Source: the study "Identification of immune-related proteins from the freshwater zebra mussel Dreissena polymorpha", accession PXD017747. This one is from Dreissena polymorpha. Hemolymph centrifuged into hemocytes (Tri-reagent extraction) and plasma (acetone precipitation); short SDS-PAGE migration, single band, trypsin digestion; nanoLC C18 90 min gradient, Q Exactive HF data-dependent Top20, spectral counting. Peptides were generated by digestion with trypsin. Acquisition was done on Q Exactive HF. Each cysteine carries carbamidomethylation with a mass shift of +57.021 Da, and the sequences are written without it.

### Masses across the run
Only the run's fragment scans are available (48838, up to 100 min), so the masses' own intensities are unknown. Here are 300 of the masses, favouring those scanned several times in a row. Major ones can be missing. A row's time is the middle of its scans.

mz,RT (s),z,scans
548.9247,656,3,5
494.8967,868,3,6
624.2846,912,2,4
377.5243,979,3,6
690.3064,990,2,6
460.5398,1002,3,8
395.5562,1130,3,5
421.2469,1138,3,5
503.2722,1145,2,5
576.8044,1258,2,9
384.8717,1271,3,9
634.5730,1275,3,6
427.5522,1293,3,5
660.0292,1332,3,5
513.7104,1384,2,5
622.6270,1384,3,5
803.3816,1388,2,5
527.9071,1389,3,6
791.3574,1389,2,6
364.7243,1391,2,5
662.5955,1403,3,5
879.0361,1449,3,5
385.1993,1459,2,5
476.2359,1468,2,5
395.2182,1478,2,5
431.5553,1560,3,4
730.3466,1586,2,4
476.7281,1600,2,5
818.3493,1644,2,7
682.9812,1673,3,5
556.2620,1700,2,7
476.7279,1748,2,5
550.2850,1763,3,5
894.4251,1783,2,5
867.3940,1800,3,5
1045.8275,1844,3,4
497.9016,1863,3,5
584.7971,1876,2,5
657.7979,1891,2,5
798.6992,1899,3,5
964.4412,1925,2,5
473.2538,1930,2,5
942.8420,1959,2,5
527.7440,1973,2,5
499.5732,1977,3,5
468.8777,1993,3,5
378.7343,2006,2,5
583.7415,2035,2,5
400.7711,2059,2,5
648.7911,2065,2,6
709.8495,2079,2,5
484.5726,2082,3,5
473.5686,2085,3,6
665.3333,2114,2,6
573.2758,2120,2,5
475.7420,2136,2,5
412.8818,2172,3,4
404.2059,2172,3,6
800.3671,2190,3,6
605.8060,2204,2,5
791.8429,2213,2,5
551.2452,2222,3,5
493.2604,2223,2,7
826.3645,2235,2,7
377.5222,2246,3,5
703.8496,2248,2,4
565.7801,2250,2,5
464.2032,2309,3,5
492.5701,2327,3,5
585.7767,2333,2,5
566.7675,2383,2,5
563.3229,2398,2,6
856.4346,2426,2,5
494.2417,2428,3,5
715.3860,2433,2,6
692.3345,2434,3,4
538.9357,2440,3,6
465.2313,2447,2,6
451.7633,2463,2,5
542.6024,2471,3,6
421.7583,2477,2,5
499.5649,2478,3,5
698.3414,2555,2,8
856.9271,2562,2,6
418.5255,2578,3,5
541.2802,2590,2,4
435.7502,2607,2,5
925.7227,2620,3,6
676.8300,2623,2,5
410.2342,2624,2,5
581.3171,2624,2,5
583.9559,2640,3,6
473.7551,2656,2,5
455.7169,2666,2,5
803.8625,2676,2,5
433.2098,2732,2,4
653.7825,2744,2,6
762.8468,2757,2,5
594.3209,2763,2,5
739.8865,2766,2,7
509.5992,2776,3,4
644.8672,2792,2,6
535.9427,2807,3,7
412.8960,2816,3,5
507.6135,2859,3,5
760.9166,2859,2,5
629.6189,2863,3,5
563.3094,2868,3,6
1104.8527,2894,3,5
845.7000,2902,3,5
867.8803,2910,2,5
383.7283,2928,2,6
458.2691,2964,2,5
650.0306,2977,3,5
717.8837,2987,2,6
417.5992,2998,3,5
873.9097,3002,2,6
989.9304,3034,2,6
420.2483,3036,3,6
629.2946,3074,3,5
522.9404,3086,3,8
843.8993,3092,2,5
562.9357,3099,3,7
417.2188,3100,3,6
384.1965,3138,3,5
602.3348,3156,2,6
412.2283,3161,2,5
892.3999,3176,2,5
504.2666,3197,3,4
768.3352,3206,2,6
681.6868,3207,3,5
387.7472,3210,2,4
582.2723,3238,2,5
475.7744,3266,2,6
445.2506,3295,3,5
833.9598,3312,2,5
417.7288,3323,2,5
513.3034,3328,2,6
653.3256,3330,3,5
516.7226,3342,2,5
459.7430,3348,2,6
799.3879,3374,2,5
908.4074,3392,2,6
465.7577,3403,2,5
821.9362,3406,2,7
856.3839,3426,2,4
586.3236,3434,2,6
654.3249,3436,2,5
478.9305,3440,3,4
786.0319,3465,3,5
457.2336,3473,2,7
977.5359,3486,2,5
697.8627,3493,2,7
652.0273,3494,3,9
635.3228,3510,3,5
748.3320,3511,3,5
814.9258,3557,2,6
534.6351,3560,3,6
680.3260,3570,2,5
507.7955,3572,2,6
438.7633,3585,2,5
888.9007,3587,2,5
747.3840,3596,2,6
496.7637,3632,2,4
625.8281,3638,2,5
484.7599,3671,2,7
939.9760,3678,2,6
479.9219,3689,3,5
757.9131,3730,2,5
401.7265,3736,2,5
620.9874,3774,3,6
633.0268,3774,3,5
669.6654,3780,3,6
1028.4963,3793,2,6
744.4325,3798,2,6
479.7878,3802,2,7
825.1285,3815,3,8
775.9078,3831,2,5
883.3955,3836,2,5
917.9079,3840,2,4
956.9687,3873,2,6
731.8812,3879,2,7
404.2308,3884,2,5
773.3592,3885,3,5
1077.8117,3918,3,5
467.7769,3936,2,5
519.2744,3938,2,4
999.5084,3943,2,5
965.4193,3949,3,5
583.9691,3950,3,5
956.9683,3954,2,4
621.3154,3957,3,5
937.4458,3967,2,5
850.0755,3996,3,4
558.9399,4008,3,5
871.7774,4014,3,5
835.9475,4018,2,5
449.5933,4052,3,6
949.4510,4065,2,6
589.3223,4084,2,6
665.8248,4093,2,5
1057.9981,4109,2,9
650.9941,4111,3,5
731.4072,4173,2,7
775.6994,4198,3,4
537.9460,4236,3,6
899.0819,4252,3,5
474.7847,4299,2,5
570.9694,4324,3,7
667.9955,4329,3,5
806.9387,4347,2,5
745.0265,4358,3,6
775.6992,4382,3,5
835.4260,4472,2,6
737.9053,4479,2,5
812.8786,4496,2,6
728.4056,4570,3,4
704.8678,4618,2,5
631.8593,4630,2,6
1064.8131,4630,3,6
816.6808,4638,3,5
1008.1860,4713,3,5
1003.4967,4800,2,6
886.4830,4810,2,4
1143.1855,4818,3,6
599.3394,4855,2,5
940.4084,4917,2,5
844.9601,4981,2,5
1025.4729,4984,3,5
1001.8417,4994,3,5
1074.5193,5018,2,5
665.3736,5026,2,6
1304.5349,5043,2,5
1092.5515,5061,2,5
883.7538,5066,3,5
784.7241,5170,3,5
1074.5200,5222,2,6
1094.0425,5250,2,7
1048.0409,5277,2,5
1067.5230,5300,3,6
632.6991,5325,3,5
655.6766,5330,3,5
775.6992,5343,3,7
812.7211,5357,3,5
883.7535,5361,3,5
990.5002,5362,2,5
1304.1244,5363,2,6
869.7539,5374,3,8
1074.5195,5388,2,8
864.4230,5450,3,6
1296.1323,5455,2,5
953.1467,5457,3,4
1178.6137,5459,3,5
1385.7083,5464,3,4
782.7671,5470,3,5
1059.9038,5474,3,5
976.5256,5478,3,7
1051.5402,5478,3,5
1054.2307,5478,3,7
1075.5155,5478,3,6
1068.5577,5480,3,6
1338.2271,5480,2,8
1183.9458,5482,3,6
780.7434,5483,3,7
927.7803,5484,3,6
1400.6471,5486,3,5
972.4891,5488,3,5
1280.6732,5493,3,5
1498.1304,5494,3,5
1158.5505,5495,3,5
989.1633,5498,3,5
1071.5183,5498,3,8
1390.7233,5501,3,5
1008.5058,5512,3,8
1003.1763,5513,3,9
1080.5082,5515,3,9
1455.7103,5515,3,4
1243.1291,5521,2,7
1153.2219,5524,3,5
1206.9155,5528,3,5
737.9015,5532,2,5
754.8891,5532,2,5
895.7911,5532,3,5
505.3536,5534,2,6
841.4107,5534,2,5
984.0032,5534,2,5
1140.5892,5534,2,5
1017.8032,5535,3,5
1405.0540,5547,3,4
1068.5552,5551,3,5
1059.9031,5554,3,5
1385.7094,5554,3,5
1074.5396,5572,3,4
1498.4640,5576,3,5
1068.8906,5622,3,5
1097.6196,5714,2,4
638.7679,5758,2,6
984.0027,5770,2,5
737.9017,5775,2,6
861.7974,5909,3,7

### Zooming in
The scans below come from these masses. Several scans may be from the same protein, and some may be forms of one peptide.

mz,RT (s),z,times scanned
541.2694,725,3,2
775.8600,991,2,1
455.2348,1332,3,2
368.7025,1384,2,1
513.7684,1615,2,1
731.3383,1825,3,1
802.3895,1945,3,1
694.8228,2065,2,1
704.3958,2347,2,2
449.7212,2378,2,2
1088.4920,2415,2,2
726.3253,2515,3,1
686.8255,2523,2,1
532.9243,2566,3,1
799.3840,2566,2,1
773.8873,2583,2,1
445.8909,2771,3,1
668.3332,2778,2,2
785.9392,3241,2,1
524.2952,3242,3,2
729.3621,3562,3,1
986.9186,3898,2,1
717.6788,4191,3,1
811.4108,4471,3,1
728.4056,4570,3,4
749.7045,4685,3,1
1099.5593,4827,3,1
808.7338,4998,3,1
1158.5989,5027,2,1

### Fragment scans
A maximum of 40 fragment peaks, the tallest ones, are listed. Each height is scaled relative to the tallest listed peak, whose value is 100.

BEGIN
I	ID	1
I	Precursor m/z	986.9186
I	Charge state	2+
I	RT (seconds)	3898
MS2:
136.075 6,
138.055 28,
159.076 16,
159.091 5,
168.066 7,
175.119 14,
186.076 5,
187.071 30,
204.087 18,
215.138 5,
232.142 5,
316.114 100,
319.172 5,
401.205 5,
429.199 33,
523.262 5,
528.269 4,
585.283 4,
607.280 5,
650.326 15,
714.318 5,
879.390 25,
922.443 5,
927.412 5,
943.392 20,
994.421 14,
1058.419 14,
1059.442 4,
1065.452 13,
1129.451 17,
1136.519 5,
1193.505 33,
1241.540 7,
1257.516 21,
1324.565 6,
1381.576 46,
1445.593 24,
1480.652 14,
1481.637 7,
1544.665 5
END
Assignments:
mz,ion
159.076,a2
175.119,y1
187.071,b2
316.114,b3
319.172,y3
401.205,a4
429.199,b4
528.269,b5
585.283,b6
650.326,y6-CH4SO
714.318,y6
879.390,y9-CH4SO
943.392,y9
994.421,y10-CH4SO
1058.419,y10
1065.452,y11-CH4SO
1129.451,y11
1257.516,y13
1324.565,y14-CH4SO
1381.576,y15-CH4SO
1445.593,y15
1480.652,y16-CH4SO
1544.665,y16
Best hit: DAEIVGMGAADGGDTM[Oxidation]FGSR - 99%
Protein: Myosin motor domain-containing protein (DPMN_026642, A0A9D4RDQ0)

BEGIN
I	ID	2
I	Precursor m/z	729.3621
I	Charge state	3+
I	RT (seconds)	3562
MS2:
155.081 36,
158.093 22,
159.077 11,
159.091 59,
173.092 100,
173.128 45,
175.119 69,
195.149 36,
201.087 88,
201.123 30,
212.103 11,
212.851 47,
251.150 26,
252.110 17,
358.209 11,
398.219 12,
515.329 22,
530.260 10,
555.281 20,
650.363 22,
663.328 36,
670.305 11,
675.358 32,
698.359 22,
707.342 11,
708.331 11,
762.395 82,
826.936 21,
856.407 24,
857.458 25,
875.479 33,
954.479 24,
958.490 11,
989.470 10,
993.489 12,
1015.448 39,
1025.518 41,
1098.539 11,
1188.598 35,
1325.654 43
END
Assignments:
mz,ion
173.092,a2
201.087,b2
201.123,y2-NH3
555.281,y5
663.328,y12 2+
670.305,y6
826.936,y15 2+
954.479,y9
993.489,y18 2+
1025.518,y10
1188.598,y11
1325.654,y12
Best hit: AEADFTLIHYAGKVDYSSAK - 90%
Protein: Myosin motor domain-containing protein (DPMN_026642, A0A9D4RDQ0)

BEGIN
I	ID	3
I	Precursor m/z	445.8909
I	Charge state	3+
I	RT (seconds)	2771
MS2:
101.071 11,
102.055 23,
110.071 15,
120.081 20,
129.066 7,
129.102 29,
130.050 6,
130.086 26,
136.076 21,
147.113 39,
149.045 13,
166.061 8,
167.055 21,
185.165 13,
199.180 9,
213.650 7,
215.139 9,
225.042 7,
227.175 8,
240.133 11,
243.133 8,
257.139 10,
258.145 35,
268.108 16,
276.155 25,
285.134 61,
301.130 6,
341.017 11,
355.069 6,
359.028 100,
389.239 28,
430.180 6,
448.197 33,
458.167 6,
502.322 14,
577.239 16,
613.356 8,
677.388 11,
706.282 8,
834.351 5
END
Assignments:
mz,ion
101.071,imm. Q
102.055,imm. E
110.071,imm. H
120.081,imm. F
129.102,y1-H2O
130.086,y1-NH3
136.076,imm. Y
147.113,y1
199.180,LL-CO internal
215.139,LE-CO internal
227.175,LL internal
243.133,LE internal
257.139,a2
258.145,y2-H2O
276.155,y2
285.134,b2
301.130,HY internal
389.239,y3
448.197,b3
502.322,y4
577.239,b4
613.356,y5-NH3
706.282,b5
Best hit: FHYEEQLLEK - 99%
Protein: Uncharacterized protein (DPMN_161497, A0A9D4ET55)

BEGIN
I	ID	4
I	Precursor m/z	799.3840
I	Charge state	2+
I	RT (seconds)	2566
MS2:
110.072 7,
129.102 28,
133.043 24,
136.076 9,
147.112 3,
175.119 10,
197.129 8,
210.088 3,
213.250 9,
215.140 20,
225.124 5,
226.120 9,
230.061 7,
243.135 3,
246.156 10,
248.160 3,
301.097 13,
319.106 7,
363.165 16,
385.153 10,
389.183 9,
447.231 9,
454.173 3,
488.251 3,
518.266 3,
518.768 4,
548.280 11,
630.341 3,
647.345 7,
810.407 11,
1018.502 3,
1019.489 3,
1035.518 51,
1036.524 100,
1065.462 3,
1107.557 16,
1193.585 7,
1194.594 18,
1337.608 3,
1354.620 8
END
Assignments:
mz,ion
129.102,y1-H2O
147.112,y1
248.160,y2
363.165,GTFG internal
389.183,b3
518.768,y10 2+
630.341,y6
1018.502,y10-H2O
1019.489,y10-NH3
1036.524,y10
1337.608,y13
Best hit: MKEDGTFGTGPLDTK selected as M+1 - 50%
Protein: a variant or close relative of Peptidase C2 calpain domain-containing protein (DPMN_004149, A0A9D4MR41), if the peptide is right

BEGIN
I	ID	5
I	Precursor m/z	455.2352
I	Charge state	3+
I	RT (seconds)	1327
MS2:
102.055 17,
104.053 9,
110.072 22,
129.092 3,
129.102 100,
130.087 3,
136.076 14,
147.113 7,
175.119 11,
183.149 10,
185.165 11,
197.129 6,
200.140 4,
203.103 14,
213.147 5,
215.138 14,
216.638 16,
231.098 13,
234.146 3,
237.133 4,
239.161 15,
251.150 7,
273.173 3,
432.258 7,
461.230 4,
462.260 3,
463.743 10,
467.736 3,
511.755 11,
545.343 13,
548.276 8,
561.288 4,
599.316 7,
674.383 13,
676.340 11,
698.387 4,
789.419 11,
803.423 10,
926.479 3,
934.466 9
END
Assignments:
mz,ion
102.055,imm. E
104.053,imm. M
129.102,y1-H2O
130.087,y1-NH3
147.113,y1
200.140,b2
273.173,y4 2+
432.258,y3
467.736,y7 2+
545.343,y4
674.383,y5
803.423,y6
934.466,y7
Best hit: AKTEMEELERK - 99%
Protein: Myosin motor domain-containing protein (DPMN_026642, A0A9D4RDQ0)

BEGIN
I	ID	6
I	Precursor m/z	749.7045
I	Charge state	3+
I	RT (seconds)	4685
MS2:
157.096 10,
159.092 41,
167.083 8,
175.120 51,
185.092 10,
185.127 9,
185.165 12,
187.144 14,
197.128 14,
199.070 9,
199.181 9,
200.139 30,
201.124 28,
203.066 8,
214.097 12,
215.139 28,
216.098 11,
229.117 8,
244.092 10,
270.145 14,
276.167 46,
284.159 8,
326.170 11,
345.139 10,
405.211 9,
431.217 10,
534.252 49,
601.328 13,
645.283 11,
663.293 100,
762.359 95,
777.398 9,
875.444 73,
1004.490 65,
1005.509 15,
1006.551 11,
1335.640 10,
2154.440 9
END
Assignments:
mz,ion
175.120,y1
185.127,LA internal
187.144,TL-CO internal
197.128,TL-H2O internal
201.124,VE-CO internal
203.066,DS internal
215.139,TL internal
216.098,SQ internal
229.117,VE internal
270.145,b3-H2O
276.167,y2
345.139,SQE internal
405.211,y3
431.217,STLE internal
534.252,y4
601.328,b6
645.283,y5-H2O
663.293,y5
762.359,y6
875.444,y7
1004.490,y8
Best hit: VSTLEAQLADSQELVEEETR - 90%
Protein: Myosin motor domain-containing protein (DPMN_026642, A0A9D4RDQ0)

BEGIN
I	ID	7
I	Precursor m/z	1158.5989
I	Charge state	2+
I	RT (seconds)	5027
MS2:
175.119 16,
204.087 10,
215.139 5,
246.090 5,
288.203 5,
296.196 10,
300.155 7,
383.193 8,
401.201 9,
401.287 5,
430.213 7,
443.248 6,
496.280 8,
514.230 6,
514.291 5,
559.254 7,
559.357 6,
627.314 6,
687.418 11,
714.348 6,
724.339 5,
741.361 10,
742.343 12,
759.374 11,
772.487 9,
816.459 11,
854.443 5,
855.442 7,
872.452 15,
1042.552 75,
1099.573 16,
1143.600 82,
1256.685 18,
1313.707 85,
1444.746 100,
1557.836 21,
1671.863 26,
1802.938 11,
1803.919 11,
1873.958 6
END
Assignments:
mz,ion
175.119,y1
215.139,b2
246.090,MN internal
288.203,y2
296.196,b3-H2O
300.155,VEA internal
401.201,TVEA internal
401.287,y3
430.213,AMNI internal
443.248,b4
496.280,b5-H2O
514.291,b5
559.357,y5
627.314,b6-H2O
687.418,y6
741.361,b7-H2O
742.343,b7-NH3
759.374,b7
816.459,y7
854.443,b8-H2O
872.452,b8
1042.552,y9
1143.600,y10
1256.685,y11
1313.707,y12
1444.746,y13
1557.836,y14
1671.863,y15
1873.958,y17
Best hit: LTVEAMNIMGITPEEQSALLR - 99%
Protein: Myosin motor domain-containing protein (DPMN_026642, A0A9D4RDQ0)

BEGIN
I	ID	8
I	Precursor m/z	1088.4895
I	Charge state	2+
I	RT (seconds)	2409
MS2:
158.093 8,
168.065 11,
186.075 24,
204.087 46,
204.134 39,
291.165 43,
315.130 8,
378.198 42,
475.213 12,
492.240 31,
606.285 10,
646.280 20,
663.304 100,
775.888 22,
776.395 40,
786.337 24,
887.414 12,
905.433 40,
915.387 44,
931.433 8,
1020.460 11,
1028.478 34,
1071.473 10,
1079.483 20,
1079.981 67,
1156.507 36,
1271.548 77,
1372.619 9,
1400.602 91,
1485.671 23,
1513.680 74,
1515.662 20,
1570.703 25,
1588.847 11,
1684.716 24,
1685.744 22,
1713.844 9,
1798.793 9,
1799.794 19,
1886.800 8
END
Assignments:
mz,ion
158.093,a2
204.134,y2
291.165,y3
315.130,b3
378.198,y4
475.213,y5-NH3
492.240,y5
606.285,y6
646.280,y7-NH3
663.304,y7
776.395,y8
786.337,b7
887.414,y9-H2O
905.433,y9
915.387,b8
931.433,y17 2+
1020.460,y10
1028.478,b9
1079.483,prec-H2O 2+
1079.981,prec-NH3 2+
1156.507,b10
1271.548,b11
1372.619,y13-H2O
1400.602,b12
1513.680,b13
1570.703,b14
1684.716,b15
1798.793,b16
Best hit: NAEAERDELQDEIGNNSSGK - 99%
Protein: Myosin motor domain-containing protein (DPMN_026642, A0A9D4RDQ0)

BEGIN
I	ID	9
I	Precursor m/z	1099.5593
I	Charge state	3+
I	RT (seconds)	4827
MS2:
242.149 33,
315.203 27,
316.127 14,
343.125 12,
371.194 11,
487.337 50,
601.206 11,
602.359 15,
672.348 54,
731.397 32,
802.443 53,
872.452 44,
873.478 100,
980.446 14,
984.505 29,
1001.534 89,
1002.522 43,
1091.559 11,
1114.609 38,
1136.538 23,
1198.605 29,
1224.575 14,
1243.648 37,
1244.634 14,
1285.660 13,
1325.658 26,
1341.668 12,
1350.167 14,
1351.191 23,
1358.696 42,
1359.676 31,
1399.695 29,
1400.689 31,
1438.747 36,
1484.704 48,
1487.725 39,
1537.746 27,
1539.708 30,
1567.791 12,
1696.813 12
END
Assignments:
mz,ion
242.149,b3
371.194,b4
487.337,y4
602.359,y5
731.397,y6
802.443,y7
873.478,y8
984.505,y9-NH3
1001.534,y9
1091.559,y19-NH3 2+
1114.609,y10
1243.648,y11
1285.660,y22 2+
1325.658,b12
1341.668,y12-NH3
1350.167,y23 2+
1358.696,y12
1399.695,y24 2+
1438.747,b13
1487.725,y13
1567.791,b14
1696.813,b15
Best hit: GLAEQVESQRVQIEELEDELQAAEDAKLR - 99%
Protein: Myosin motor domain-containing protein (DPMN_026642, A0A9D4RDQ0)

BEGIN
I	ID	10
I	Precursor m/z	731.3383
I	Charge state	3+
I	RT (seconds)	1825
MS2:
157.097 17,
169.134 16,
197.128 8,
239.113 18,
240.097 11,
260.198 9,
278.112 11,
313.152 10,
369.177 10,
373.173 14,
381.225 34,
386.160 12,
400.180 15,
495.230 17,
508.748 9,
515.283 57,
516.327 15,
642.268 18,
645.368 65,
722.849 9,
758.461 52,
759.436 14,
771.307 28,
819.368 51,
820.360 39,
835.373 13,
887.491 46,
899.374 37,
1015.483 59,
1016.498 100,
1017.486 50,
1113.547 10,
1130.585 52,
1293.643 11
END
Assignments:
mz,ion
239.113,b2
278.112,YN internal
386.160,b6 2+
495.230,b4
516.327,y4
642.268,b5
645.368,y5
758.461,y6
771.307,b6
835.373,b7-CH4SO
887.491,y7
899.374,b7
1113.547,y9-NH3
1130.585,y9
1293.643,y10
Best hit: HTQQM[Oxidation]EQYNEELENVRK - 99%
Protein: Myosin motor domain-containing protein (DPMN_026642, A0A9D4RDQ0)

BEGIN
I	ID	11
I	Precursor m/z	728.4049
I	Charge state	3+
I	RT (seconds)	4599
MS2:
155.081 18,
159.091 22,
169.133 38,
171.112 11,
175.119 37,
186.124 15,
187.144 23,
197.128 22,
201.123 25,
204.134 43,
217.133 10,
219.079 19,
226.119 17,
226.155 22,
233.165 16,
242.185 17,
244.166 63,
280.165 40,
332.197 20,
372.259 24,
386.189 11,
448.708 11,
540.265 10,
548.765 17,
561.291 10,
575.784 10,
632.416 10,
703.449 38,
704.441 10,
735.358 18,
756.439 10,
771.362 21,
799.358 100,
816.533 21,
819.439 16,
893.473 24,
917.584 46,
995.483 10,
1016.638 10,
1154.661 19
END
Assignments:
mz,ion
226.155,y2-H2O
244.166,y2
332.197,LAF internal
372.259,y3
448.708,b8 2+
548.765,b10 2+
632.416,y5
703.449,y6
735.358,b7-CH4SO
771.362,a7
799.358,b7
816.533,y7
917.584,y8
995.483,b9
1016.638,y9
Best hit: ACHLM[Oxidation]GLPVTAVTLAFLKPK - 99%
Protein: Myosin motor domain-containing protein (DPMN_026642, A0A9D4RDQ0)

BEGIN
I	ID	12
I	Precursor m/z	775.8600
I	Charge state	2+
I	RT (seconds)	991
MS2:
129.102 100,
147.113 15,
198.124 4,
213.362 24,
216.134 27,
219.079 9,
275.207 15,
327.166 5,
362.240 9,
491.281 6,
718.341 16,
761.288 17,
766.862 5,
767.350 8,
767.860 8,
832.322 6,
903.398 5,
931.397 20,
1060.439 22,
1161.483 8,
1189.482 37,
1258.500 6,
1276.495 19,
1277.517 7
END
Assignments:
mz,ion
129.102,y1-H2O
147.113,y1
198.124,SK-H2O internal
216.134,SK internal
219.079,a2
275.207,y2
362.240,y3
491.281,y4
718.341,y13 2+
761.288,b7
766.862,prec-H2O 2+
767.350,prec-NH3 2+
832.322,b8
903.398,a9
931.397,b9
1060.439,b10
1161.483,a11
1189.482,b11
1258.500,b12-H2O
1276.495,b12
Best hit: DMAGRDDAVEESKK - 99%
Protein: Myosin motor domain-containing protein (DPMN_026642, A0A9D4RDQ0)

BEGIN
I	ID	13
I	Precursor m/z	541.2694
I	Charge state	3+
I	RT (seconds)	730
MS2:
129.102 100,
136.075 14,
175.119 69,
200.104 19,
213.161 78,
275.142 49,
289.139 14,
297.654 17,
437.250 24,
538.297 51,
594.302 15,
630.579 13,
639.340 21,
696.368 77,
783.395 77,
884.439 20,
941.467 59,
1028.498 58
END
Assignments:
mz,ion
136.075,imm. Y
175.119,y1
200.104,AQ internal
289.139,b5-NH3 2+
297.654,b5 2+
437.250,y3
538.297,y4
594.302,b5
639.340,y5
696.368,y6
783.395,y7
884.439,y8
941.467,y9
1028.498,y10
Best hit: KAQEHSGTSGTTYVR - 99%
Protein: Uncharacterized protein (DPMN_161497, A0A9D4ET55)

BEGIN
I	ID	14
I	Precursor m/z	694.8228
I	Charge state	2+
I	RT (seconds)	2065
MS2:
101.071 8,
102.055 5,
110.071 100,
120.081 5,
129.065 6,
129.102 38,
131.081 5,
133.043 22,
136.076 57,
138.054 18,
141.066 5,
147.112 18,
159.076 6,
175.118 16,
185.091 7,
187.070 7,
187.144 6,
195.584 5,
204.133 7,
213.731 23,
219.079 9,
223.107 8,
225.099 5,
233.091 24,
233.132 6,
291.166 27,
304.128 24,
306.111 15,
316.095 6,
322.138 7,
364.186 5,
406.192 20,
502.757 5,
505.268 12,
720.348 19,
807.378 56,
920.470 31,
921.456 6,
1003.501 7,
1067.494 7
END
Assignments:
mz,ion
101.071,imm. Q
129.102,y1-H2O
131.081,SA-CO internal
136.076,imm. Y
141.066,SA-H2O internal
147.112,y1
159.076,SA internal
204.133,y2
219.079,AM[Oxidation] internal
223.107,a2
233.091,b2-H2O
291.166,y3
304.128,b3-H2O
306.111,SAM[Oxidation] internal
322.138,b3
406.192,y4
505.268,y5
720.348,y7
807.378,y8
920.470,y9
1003.501,y10-CH4SO
1067.494,y10
Best hit: YSAM[Oxidation]LSSQVDSGK - 75%

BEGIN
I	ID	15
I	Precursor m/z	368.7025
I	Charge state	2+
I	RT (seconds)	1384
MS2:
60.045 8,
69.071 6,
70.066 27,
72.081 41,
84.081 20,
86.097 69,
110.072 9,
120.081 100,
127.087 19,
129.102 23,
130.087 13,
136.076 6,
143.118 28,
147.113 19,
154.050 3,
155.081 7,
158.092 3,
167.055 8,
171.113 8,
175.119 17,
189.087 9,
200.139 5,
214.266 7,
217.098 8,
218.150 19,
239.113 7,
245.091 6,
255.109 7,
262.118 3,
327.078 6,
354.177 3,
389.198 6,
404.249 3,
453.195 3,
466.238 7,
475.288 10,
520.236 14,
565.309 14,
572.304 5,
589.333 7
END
Assignments:
mz,ion
60.045,imm. S
72.081,imm. V
84.081,imm. K-NH3
120.081,imm. F
129.102,y1-H2O
130.087,y1-NH3
147.113,y1
200.139,y2-H2O
218.150,y2
245.091,b2-NH3
262.118,b2
404.249,y4
475.288,y5
572.304,y6-NH3
589.333,y6
Best hit: FNASVAK - 99%
Protein: Peptidase C2 calpain domain-containing protein (DPMN_004149, A0A9D4MR41)

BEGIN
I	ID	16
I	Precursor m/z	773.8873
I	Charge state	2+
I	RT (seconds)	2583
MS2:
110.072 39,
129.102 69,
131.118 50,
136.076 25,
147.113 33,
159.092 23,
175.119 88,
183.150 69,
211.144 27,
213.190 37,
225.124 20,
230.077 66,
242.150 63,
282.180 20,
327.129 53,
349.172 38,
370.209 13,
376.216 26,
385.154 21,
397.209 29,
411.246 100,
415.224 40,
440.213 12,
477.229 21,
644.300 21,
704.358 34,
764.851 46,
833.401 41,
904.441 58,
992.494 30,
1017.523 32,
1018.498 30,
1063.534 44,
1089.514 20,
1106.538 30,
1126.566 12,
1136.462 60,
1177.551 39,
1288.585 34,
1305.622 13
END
Assignments:
mz,ion
129.102,y1-H2O
147.113,y1
225.124,b2-NH3
242.150,b2
349.172,y3
370.209,b3
477.229,y4
644.300,y11-H2O 2+
704.358,y6
833.401,y7
904.441,y8
1017.523,y9
1177.551,y10
1288.585,y11-NH3
1305.622,y11
Best hit: LQQCLAENLQSDK - 90%
Protein: Uncharacterized protein (DPMN_161497, A0A9D4ET55)

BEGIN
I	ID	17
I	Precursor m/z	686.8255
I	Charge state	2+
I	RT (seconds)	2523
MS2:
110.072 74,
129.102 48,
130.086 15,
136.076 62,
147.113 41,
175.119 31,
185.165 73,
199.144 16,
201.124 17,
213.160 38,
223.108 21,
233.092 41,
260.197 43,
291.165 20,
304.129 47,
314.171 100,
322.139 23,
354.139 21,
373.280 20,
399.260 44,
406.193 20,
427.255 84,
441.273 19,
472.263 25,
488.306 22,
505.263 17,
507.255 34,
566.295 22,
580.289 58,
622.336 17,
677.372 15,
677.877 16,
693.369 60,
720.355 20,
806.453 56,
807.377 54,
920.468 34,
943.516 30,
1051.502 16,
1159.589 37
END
Assignments:
mz,ion
129.102,y1-H2O
130.086,y1-NH3
136.076,imm. Y
147.113,y1
223.108,a2
233.092,b2-H2O
291.165,y3
304.129,b3-H2O
322.139,b3
406.193,y4
505.263,y5
720.355,y7
807.377,y8
920.468,y9
1051.502,y10
Best hit: YSAMLSSQVDSGK - 75%

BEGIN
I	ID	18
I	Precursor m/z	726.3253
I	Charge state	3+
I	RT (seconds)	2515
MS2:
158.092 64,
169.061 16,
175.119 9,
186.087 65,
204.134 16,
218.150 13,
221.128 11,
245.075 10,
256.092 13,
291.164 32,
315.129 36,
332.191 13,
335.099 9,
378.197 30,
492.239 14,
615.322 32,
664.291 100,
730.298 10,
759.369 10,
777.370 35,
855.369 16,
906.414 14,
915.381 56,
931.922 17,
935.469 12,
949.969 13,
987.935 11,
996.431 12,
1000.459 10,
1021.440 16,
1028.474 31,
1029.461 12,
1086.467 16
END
Against scan 8, the neutral mass is about 0.99 Da heavier. Recurring here: that scan's b3, b8, b9, y2, y3, y4 and y5. Shifted by that mass, divided by the ion's charge: scan 8's y7 to 664.291, y8 to 777.370, y9 to 906.414, y10 to 1021.440, y17 2+ to 931.922.
Assignments:
mz,ion
158.092,a2
169.061,b2-NH3
186.087,b2
204.134,y2
245.075,DE internal
291.164,y3
315.129,b3
378.197,y4
492.239,y5
664.291,y7
759.369,y8-H2O
777.370,y8
906.414,y9
915.381,b8
931.922,y17 2+
987.935,y18-NH3 2+
996.431,y18 2+
1021.440,y10
1028.474,b9
Best hit: NAEAERDELQDEIGN[Deamidated]NSSGK - 85% / NAEAERDELQDEIGNN[Deamidated]SSGK - 15%
Localization is not certain.
Protein: Myosin motor domain-containing protein (DPMN_026642, A0A9D4RDQ0)

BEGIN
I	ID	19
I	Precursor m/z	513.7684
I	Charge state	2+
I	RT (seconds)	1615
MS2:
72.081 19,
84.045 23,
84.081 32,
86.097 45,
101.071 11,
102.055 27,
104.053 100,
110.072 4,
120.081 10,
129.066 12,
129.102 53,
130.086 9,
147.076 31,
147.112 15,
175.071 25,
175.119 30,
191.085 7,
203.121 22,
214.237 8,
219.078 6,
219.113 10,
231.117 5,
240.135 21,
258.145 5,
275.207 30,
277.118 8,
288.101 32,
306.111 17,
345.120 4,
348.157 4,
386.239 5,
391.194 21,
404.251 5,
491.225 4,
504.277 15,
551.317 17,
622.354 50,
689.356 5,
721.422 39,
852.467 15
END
Assignments:
mz,ion
72.081,imm. V
84.045,imm. E-H2O
84.081,imm. K-NH3
102.055,imm. E
104.053,imm. M
120.081,imm. F
129.102,y1-H2O
130.086,y1-NH3
147.076,a2
147.112,y1
175.071,b2
191.085,SM-CO internal
203.121,MV-CO internal
219.078,SM internal
219.113,AF internal
231.117,MV internal
240.135,EK-H2O internal
258.145,EK internal
275.207,y2
277.118,FE internal
288.101,b3-H2O
306.111,b3
348.157,AFE internal
386.239,y3-H2O
404.251,y3
551.317,y4
622.354,y5
721.422,y6
852.467,y7
Best hit: SSMVAFEKK - 99%
Protein: Myosin motor domain-containing protein (DPMN_026642, A0A9D4RDQ0)

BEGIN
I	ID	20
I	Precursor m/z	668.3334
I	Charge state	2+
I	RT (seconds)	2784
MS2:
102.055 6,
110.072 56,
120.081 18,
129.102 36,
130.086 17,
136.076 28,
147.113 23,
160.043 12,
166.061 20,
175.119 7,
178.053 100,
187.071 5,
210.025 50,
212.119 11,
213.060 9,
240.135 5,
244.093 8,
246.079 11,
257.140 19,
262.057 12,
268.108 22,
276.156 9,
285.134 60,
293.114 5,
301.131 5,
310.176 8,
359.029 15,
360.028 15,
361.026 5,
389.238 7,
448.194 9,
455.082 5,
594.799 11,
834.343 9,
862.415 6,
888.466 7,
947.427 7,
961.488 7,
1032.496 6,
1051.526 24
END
The same neutral mass as scan 3, at another charge and at about the same time. Recurring here: scan 3's b2, b3, y1, y2 and y3.
Assignments:
mz,ion
102.055,imm. E
110.072,imm. H
120.081,imm. F
129.102,y1-H2O
130.086,y1-NH3
136.076,imm. Y
147.113,y1
257.140,a2
276.156,y2
285.134,b2
293.114,YE internal
301.131,HY internal
389.238,y3
448.194,b3
594.799,y9 2+
834.343,b6
888.466,y7
947.427,b7
1051.526,y8
Best hit: FHYEEQLLEK - 99%
Protein: Uncharacterized protein (DPMN_161497, A0A9D4ET55)

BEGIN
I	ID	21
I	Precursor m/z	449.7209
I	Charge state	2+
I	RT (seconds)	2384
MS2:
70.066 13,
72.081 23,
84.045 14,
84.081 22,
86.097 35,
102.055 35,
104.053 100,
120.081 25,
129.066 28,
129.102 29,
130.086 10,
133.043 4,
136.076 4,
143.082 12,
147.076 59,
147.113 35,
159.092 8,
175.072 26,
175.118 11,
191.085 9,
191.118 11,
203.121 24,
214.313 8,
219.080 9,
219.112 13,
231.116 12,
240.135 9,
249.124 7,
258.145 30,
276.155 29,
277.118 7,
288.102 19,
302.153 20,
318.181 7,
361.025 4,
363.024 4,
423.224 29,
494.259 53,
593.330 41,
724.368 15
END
Relative to scan 19, this peptide measures about 128.10 Da lighter. The peaks in common include that scan's b2 and y1. Moved by the same mass: that scan's y3 to 276.155 (y2 here), y4 to 423.224 (y3 here), y5 to 494.259 (y4 here), y6 to 593.330 (y5 here), y7 to 724.368 (y6 here).
Assignments:
mz,ion
72.081,imm. V
84.045,imm. E-H2O
84.081,imm. K-NH3
102.055,imm. E
104.053,imm. M
120.081,imm. F
129.102,y1-H2O
130.086,y1-NH3
147.076,a2
147.113,y1
175.072,b2
191.085,SM-CO internal
191.118,AF-CO internal
203.121,MV-CO internal
219.080,SM internal
219.112,AF internal
231.116,MV internal
249.124,FE-CO internal
258.145,y2-H2O
276.155,y2
277.118,FE internal
288.102,b3-H2O
302.153,MVA internal
318.181,VAF internal
423.224,y3
494.259,y4
593.330,y5
724.368,y6
Best hit: SSMVAFEK - 99%
Protein: Myosin motor domain-containing protein (DPMN_026642, A0A9D4RDQ0)

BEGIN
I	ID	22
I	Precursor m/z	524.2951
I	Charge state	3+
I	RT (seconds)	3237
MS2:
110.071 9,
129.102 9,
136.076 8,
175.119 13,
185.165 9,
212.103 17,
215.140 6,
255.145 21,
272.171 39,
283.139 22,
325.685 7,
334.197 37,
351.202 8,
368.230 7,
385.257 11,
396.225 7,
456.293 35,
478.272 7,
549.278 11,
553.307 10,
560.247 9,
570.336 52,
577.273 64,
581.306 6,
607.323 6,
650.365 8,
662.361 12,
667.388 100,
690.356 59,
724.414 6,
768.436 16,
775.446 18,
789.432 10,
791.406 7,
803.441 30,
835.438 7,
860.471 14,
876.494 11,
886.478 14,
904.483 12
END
Assignments:
mz,ion
136.076,imm. Y
175.119,y1
212.103,PN internal
215.140,LT internal
255.145,y2-NH3
272.171,y2
283.139,PNA internal
325.685,y6-NH3 2+
334.197,y6 2+
368.230,y3-NH3
385.257,y3
396.225,PNAI internal
456.293,y4
549.278,a4
553.307,y5-NH3
560.247,b4-NH3
570.336,y5
577.273,b4
662.361,a5
667.388,y6
690.356,b5
768.436,y7
775.446,a6
803.441,b6
876.494,a7
886.478,b7-H2O
904.483,b7
Best hit: QRYEILTPNAIPR - 99%
Protein: Myosin motor domain-containing protein (DPMN_026642, A0A9D4RDQ0)

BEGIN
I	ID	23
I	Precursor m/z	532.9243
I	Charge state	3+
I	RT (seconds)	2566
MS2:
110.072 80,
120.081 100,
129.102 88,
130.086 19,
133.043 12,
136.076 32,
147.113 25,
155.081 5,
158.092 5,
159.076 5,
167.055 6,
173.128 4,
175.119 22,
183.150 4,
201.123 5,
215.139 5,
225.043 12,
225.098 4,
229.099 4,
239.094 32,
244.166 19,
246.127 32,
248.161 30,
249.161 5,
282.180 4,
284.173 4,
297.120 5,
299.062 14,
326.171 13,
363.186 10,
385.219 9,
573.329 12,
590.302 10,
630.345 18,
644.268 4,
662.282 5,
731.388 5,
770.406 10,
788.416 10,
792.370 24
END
Assignments:
mz,ion
120.081,imm. F
129.102,y1-H2O
130.086,y1-NH3
147.113,y1
248.161,y2
326.171,PLD internal
363.186,y3
573.329,y5
630.345,y6
644.268,b6-H2O
662.282,b6
731.388,y7
770.406,y8-H2O
788.416,y8
Best hit: MKEDGTFGTGPLDTK - 99%
Protein: a variant or close relative of Peptidase C2 calpain domain-containing protein (DPMN_004149, A0A9D4MR41)

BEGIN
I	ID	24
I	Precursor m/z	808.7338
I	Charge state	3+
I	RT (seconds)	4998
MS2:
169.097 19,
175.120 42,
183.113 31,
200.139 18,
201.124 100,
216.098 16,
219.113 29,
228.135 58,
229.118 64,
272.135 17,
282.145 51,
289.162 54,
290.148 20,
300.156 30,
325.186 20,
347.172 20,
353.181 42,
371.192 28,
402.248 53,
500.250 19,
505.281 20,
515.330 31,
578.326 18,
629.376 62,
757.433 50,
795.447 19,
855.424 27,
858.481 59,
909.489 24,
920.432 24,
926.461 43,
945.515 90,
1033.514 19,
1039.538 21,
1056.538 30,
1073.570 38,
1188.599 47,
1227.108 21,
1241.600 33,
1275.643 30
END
Assignments:
mz,ion
175.120,y1
200.139,NL-CO internal
201.124,a2
216.098,QS internal
219.113,AF internal
228.135,NL internal
229.118,b2
272.135,y2-NH3
282.145,b3-H2O
289.162,y2
290.148,AAF internal
300.156,b3
347.172,FAQ internal
353.181,b4-H2O
371.192,b4
402.248,y3
500.250,b5-H2O
515.330,y4
629.376,y5
757.433,y6
858.481,y7
945.515,y8
1056.538,y9-NH3
1073.570,y9
1188.599,y10
Best hit: EVAAFAQFGSDLDQSTQNLLNR - 99%
Protein: ATP synthase alpha subunit C-terminal domain-containing protein (DPMN_112919, A0A9D4QQG4)
Looks chimeric with: DLFSDIANYGSSTVK, charge 2, m/z 808.89; its peaks: y8 855.424, y9 926.461, y10 1039.538, y12 1241.600

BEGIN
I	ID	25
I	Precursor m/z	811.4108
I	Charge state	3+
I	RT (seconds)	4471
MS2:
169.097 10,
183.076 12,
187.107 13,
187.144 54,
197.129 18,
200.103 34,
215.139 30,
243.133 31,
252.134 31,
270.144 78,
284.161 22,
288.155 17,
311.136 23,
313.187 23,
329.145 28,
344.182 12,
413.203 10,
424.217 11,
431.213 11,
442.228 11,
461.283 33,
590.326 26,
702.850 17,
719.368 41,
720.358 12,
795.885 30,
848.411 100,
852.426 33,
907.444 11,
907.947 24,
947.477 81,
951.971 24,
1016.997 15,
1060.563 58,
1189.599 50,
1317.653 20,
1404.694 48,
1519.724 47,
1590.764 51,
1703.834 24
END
Relative to scan 6, the neutral mass is about 185.12 Da heavier. Moved by the same mass: scan 6's y2 to 461.283 (y4 here), y3 to 590.326 (y5 here), y4 to 719.368 (y6 here), y5 to 848.411 (y7 here), y6 to 947.477 (y8 here).
Assignments:
mz,ion
169.097,b2-H2O
187.107,b2
187.144,TL-CO internal
197.129,TL-H2O internal
200.103,AQ internal
215.139,TL internal
243.133,LE internal
270.144,b3-H2O
288.155,b3
311.136,EAQ-H2O internal
313.187,AQL internal
329.145,EAQ internal
344.182,TLE internal
431.213,STLE internal
442.228,LEAQ internal
461.283,y4
590.326,y5
702.850,y12 2+
719.368,y6
795.885,y14 2+
848.411,y7
852.426,y15 2+
907.444,y16-H2O 2+
907.947,y16-NH3 2+
947.477,y8
951.971,y17 2+
1060.563,y9
1189.599,y10
1317.653,y11
1404.694,y12
1519.724,y13
1590.764,y14
1703.834,y15
Best hit: VSTLEAQLADSQELVEEETRGK - 99%
Protein: Myosin motor domain-containing protein (DPMN_026642, A0A9D4RDQ0)

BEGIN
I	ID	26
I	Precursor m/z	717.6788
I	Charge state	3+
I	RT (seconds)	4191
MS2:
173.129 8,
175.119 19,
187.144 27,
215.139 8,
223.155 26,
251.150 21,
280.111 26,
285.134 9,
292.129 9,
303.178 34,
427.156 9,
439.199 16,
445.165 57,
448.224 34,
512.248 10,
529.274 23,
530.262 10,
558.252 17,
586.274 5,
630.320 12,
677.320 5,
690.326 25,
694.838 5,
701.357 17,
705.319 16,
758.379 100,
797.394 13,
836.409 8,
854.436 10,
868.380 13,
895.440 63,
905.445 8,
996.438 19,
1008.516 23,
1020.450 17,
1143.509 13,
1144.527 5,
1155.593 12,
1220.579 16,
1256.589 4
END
Assignments:
mz,ion
175.119,y1
223.155,HI-CO internal
251.150,HI internal
280.111,a2
285.134,FH internal
292.129,YQ internal
303.178,y2
427.156,b3-H2O
439.199,FYQ internal
445.165,b3
448.224,y8 2+
512.248,y4-NH3
529.274,y4
558.252,b4
630.320,y5
677.320,a5
701.357,y6
705.319,b5
758.379,y7
797.394,y13 2+
868.380,b6
895.440,y8
996.438,b7
1008.516,y9
1143.509,b8
1155.593,y10
1256.589,b9
Best hit: CFHIFYQFLHGATPEQR - 99%
Protein: Myosin motor domain-containing protein (DPMN_026642, A0A9D4RDQ0)

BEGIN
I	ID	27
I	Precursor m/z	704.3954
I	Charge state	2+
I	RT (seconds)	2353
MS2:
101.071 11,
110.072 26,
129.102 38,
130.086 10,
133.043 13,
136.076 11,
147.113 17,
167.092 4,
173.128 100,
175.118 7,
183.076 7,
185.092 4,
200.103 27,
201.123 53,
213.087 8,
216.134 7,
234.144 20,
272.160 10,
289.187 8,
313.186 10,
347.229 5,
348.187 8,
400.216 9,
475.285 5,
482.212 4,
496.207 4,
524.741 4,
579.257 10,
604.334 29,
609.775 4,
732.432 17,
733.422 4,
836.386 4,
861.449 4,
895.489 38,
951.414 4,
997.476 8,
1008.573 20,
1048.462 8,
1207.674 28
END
Assignments:
mz,ion
101.071,imm. Q
129.102,y1-H2O
130.086,y1-NH3
136.076,imm. Y
147.113,y1
173.128,a2
200.103,AQ internal
201.123,b2
216.134,y2-H2O
234.144,y2
272.160,b3
313.186,AQL internal
347.229,y3
400.216,b4
475.285,y4
604.334,y5
732.432,y6
895.489,y7
1008.573,y8
1207.674,y10
Best hit: TVAQLYKEQLSK - 99%
Protein: Myosin motor domain-containing protein (DPMN_026642, A0A9D4RDQ0)

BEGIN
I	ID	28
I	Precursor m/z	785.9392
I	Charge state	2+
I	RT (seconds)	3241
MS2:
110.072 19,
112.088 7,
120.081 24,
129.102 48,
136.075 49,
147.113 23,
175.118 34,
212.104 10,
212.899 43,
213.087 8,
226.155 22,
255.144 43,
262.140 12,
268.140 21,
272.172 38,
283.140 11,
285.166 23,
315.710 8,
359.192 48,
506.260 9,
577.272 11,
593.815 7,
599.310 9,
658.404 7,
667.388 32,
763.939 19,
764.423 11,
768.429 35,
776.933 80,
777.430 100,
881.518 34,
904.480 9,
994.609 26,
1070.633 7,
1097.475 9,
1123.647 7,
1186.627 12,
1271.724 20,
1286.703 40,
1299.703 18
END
The same neutral mass as scan 22, in a different charge state and at about the same time. The peaks in common include that scan's b4, b7, y1, y2, y6 and y7.
Assignments:
mz,ion
112.088,imm. R-NH3
136.075,imm. Y
175.118,y1
212.104,PN internal
255.144,y2-NH3
268.140,b2-NH3
272.172,y2
283.140,PNA internal
285.166,b2
577.272,b4
593.815,b10 2+
667.388,y6
768.429,y7
776.933,prec-H2O 2+
777.430,prec-NH3 2+
881.518,y8
904.480,b7
994.609,y9
1123.647,y10
1186.627,b10
1286.703,y11
1299.703,b11
Best hit: QRYEILTPNAIPR - 99%
Protein: Myosin motor domain-containing protein (DPMN_026642, A0A9D4RDQ0)

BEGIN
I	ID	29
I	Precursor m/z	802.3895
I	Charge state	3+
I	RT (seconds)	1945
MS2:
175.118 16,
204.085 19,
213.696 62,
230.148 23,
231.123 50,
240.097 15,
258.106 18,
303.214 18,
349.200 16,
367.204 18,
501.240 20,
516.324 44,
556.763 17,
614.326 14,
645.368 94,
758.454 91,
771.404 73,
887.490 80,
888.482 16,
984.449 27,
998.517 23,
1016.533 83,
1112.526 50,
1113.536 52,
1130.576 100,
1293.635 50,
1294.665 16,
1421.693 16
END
Relative to scan 10, this peptide measures about 213.15 Da heavier. Recurring here: scan 10's y4, y5, y6, y7, y9 and y10. Moved by the same mass: scan 10's b6 to 984.449 (b8 here), b7 to 1112.526 (b9 here).
Assignments:
mz,ion
230.148,b2
240.097,EQ-H2O internal
258.106,EQ internal
303.214,y2
349.200,b3-H2O
367.204,b3
516.324,y4
556.763,b9 2+
645.368,y5
758.454,y6
887.490,y7
984.449,b8
998.517,y8-H2O
1016.533,y8
1112.526,b9
1113.536,y9-NH3
1130.576,y9
1293.635,y10
1421.693,y11
Best hit: TKHTQQMEQYNEELENVRK - 99%
Protein: Myosin motor domain-containing protein (DPMN_026642, A0A9D4RDQ0)

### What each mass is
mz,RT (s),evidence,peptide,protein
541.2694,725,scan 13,KAQEHSGTSGTTYVR,Uncharacterized protein (A0A9D4ET55)
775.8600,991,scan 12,DMAGRDDAVEESKK,Myosin motor domain-containing protein (A0A9D4RDQ0)
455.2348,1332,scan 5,AKTEMEELERK,Myosin motor domain-containing protein (A0A9D4RDQ0)
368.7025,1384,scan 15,FNASVAK,Peptidase C2 calpain domain-containing protein (A0A9D4MR41)
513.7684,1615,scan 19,SSMVAFEKK,Myosin motor domain-containing protein (A0A9D4RDQ0)
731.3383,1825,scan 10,HTQQM[Oxidation]EQYNEELENVRK,Myosin motor domain-containing protein (A0A9D4RDQ0)
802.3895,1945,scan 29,TKHTQQMEQYNEELENVRK,Myosin motor domain-containing protein (A0A9D4RDQ0)
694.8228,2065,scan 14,YSAM[Oxidation]LSSQVDSGK (uncertain),-
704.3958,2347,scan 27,TVAQLYKEQLSK,Myosin motor domain-containing protein (A0A9D4RDQ0)
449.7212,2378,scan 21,SSMVAFEK,Myosin motor domain-containing protein (A0A9D4RDQ0)
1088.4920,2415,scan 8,NAEAERDELQDEIGNNSSGK,Myosin motor domain-containing protein (A0A9D4RDQ0)
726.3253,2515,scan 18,NAEAERDELQDEIGN[Deamidated]NSSGK (site uncertain),Myosin motor domain-containing protein (A0A9D4RDQ0)
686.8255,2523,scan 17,YSAMLSSQVDSGK (uncertain),-
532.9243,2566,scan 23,MKEDGTFGTGPLDTK,a variant or close relative of Peptidase C2 calpain domain-containing protein (A0A9D4MR41)
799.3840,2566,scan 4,MKEDGTFGTGPLDTK selected as M+1 (uncertain),"a variant or close relative of Peptidase C2 calpain domain-containing protein (A0A9D4MR41), if the peptide is right"
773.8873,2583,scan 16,LQQCLAENLQSDK,Uncharacterized protein (A0A9D4ET55)
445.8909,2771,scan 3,FHYEEQLLEK,Uncharacterized protein (A0A9D4ET55)
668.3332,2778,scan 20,FHYEEQLLEK,Uncharacterized protein (A0A9D4ET55)
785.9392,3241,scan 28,QRYEILTPNAIPR,Myosin motor domain-containing protein (A0A9D4RDQ0)
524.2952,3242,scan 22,QRYEILTPNAIPR,Myosin motor domain-containing protein (A0A9D4RDQ0)
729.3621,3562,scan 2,AEADFTLIHYAGKVDYSSAK,Myosin motor domain-containing protein (A0A9D4RDQ0)
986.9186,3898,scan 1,DAEIVGMGAADGGDTM[Oxidation]FGSR,Myosin motor domain-containing protein (A0A9D4RDQ0)
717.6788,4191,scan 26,CFHIFYQFLHGATPEQR,Myosin motor domain-containing protein (A0A9D4RDQ0)
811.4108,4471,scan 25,VSTLEAQLADSQELVEEETRGK,Myosin motor domain-containing protein (A0A9D4RDQ0)
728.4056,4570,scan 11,ACHLM[Oxidation]GLPVTAVTLAFLKPK,Myosin motor domain-containing protein (A0A9D4RDQ0)
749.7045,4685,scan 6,VSTLEAQLADSQELVEEETR,Myosin motor domain-containing protein (A0A9D4RDQ0)
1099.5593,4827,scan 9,GLAEQVESQRVQIEELEDELQAAEDAKLR,Myosin motor domain-containing protein (A0A9D4RDQ0)
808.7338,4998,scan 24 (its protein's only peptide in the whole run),EVAAFAQFGSDLDQSTQNLLNR,ATP synthase alpha subunit C-terminal domain-containing protein (A0A9D4QQG4) (rests on one peptide)
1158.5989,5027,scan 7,LTVEAMNIMGITPEEQSALLR,Myosin motor domain-containing protein (A0A9D4RDQ0)

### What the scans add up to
- Scans 1, 2, 5, 6, 7, 8, 9, 10, 11, 12, 18, 19, 21, 22, 25, 26, 27, 28 and 29: 17 peptides of Myosin motor domain-containing protein (DPMN_026642, A0A9D4RDQ0). These scans cover residues 181-197, 229-249, 282-301, 468-487, 518-537, 545-556, 619-631, 764-774, 1092-1110, 1203-1224, 1334-1342, 1429-1457, 1472-1485 and 1598-1617 of its 1856 residues.
- Scans 3, 13, 16 and 20: 3 peptides of Uncharacterized protein (DPMN_161497, A0A9D4ET55). These scans cover residues 32-41, 56-68 and 86-100 of its 100 residues.
- Scans 15 and 23: 2 peptides of Peptidase C2 calpain domain-containing protein (DPMN_004149, A0A9D4MR41) or of its close relatives. Scan 4 may belong here too.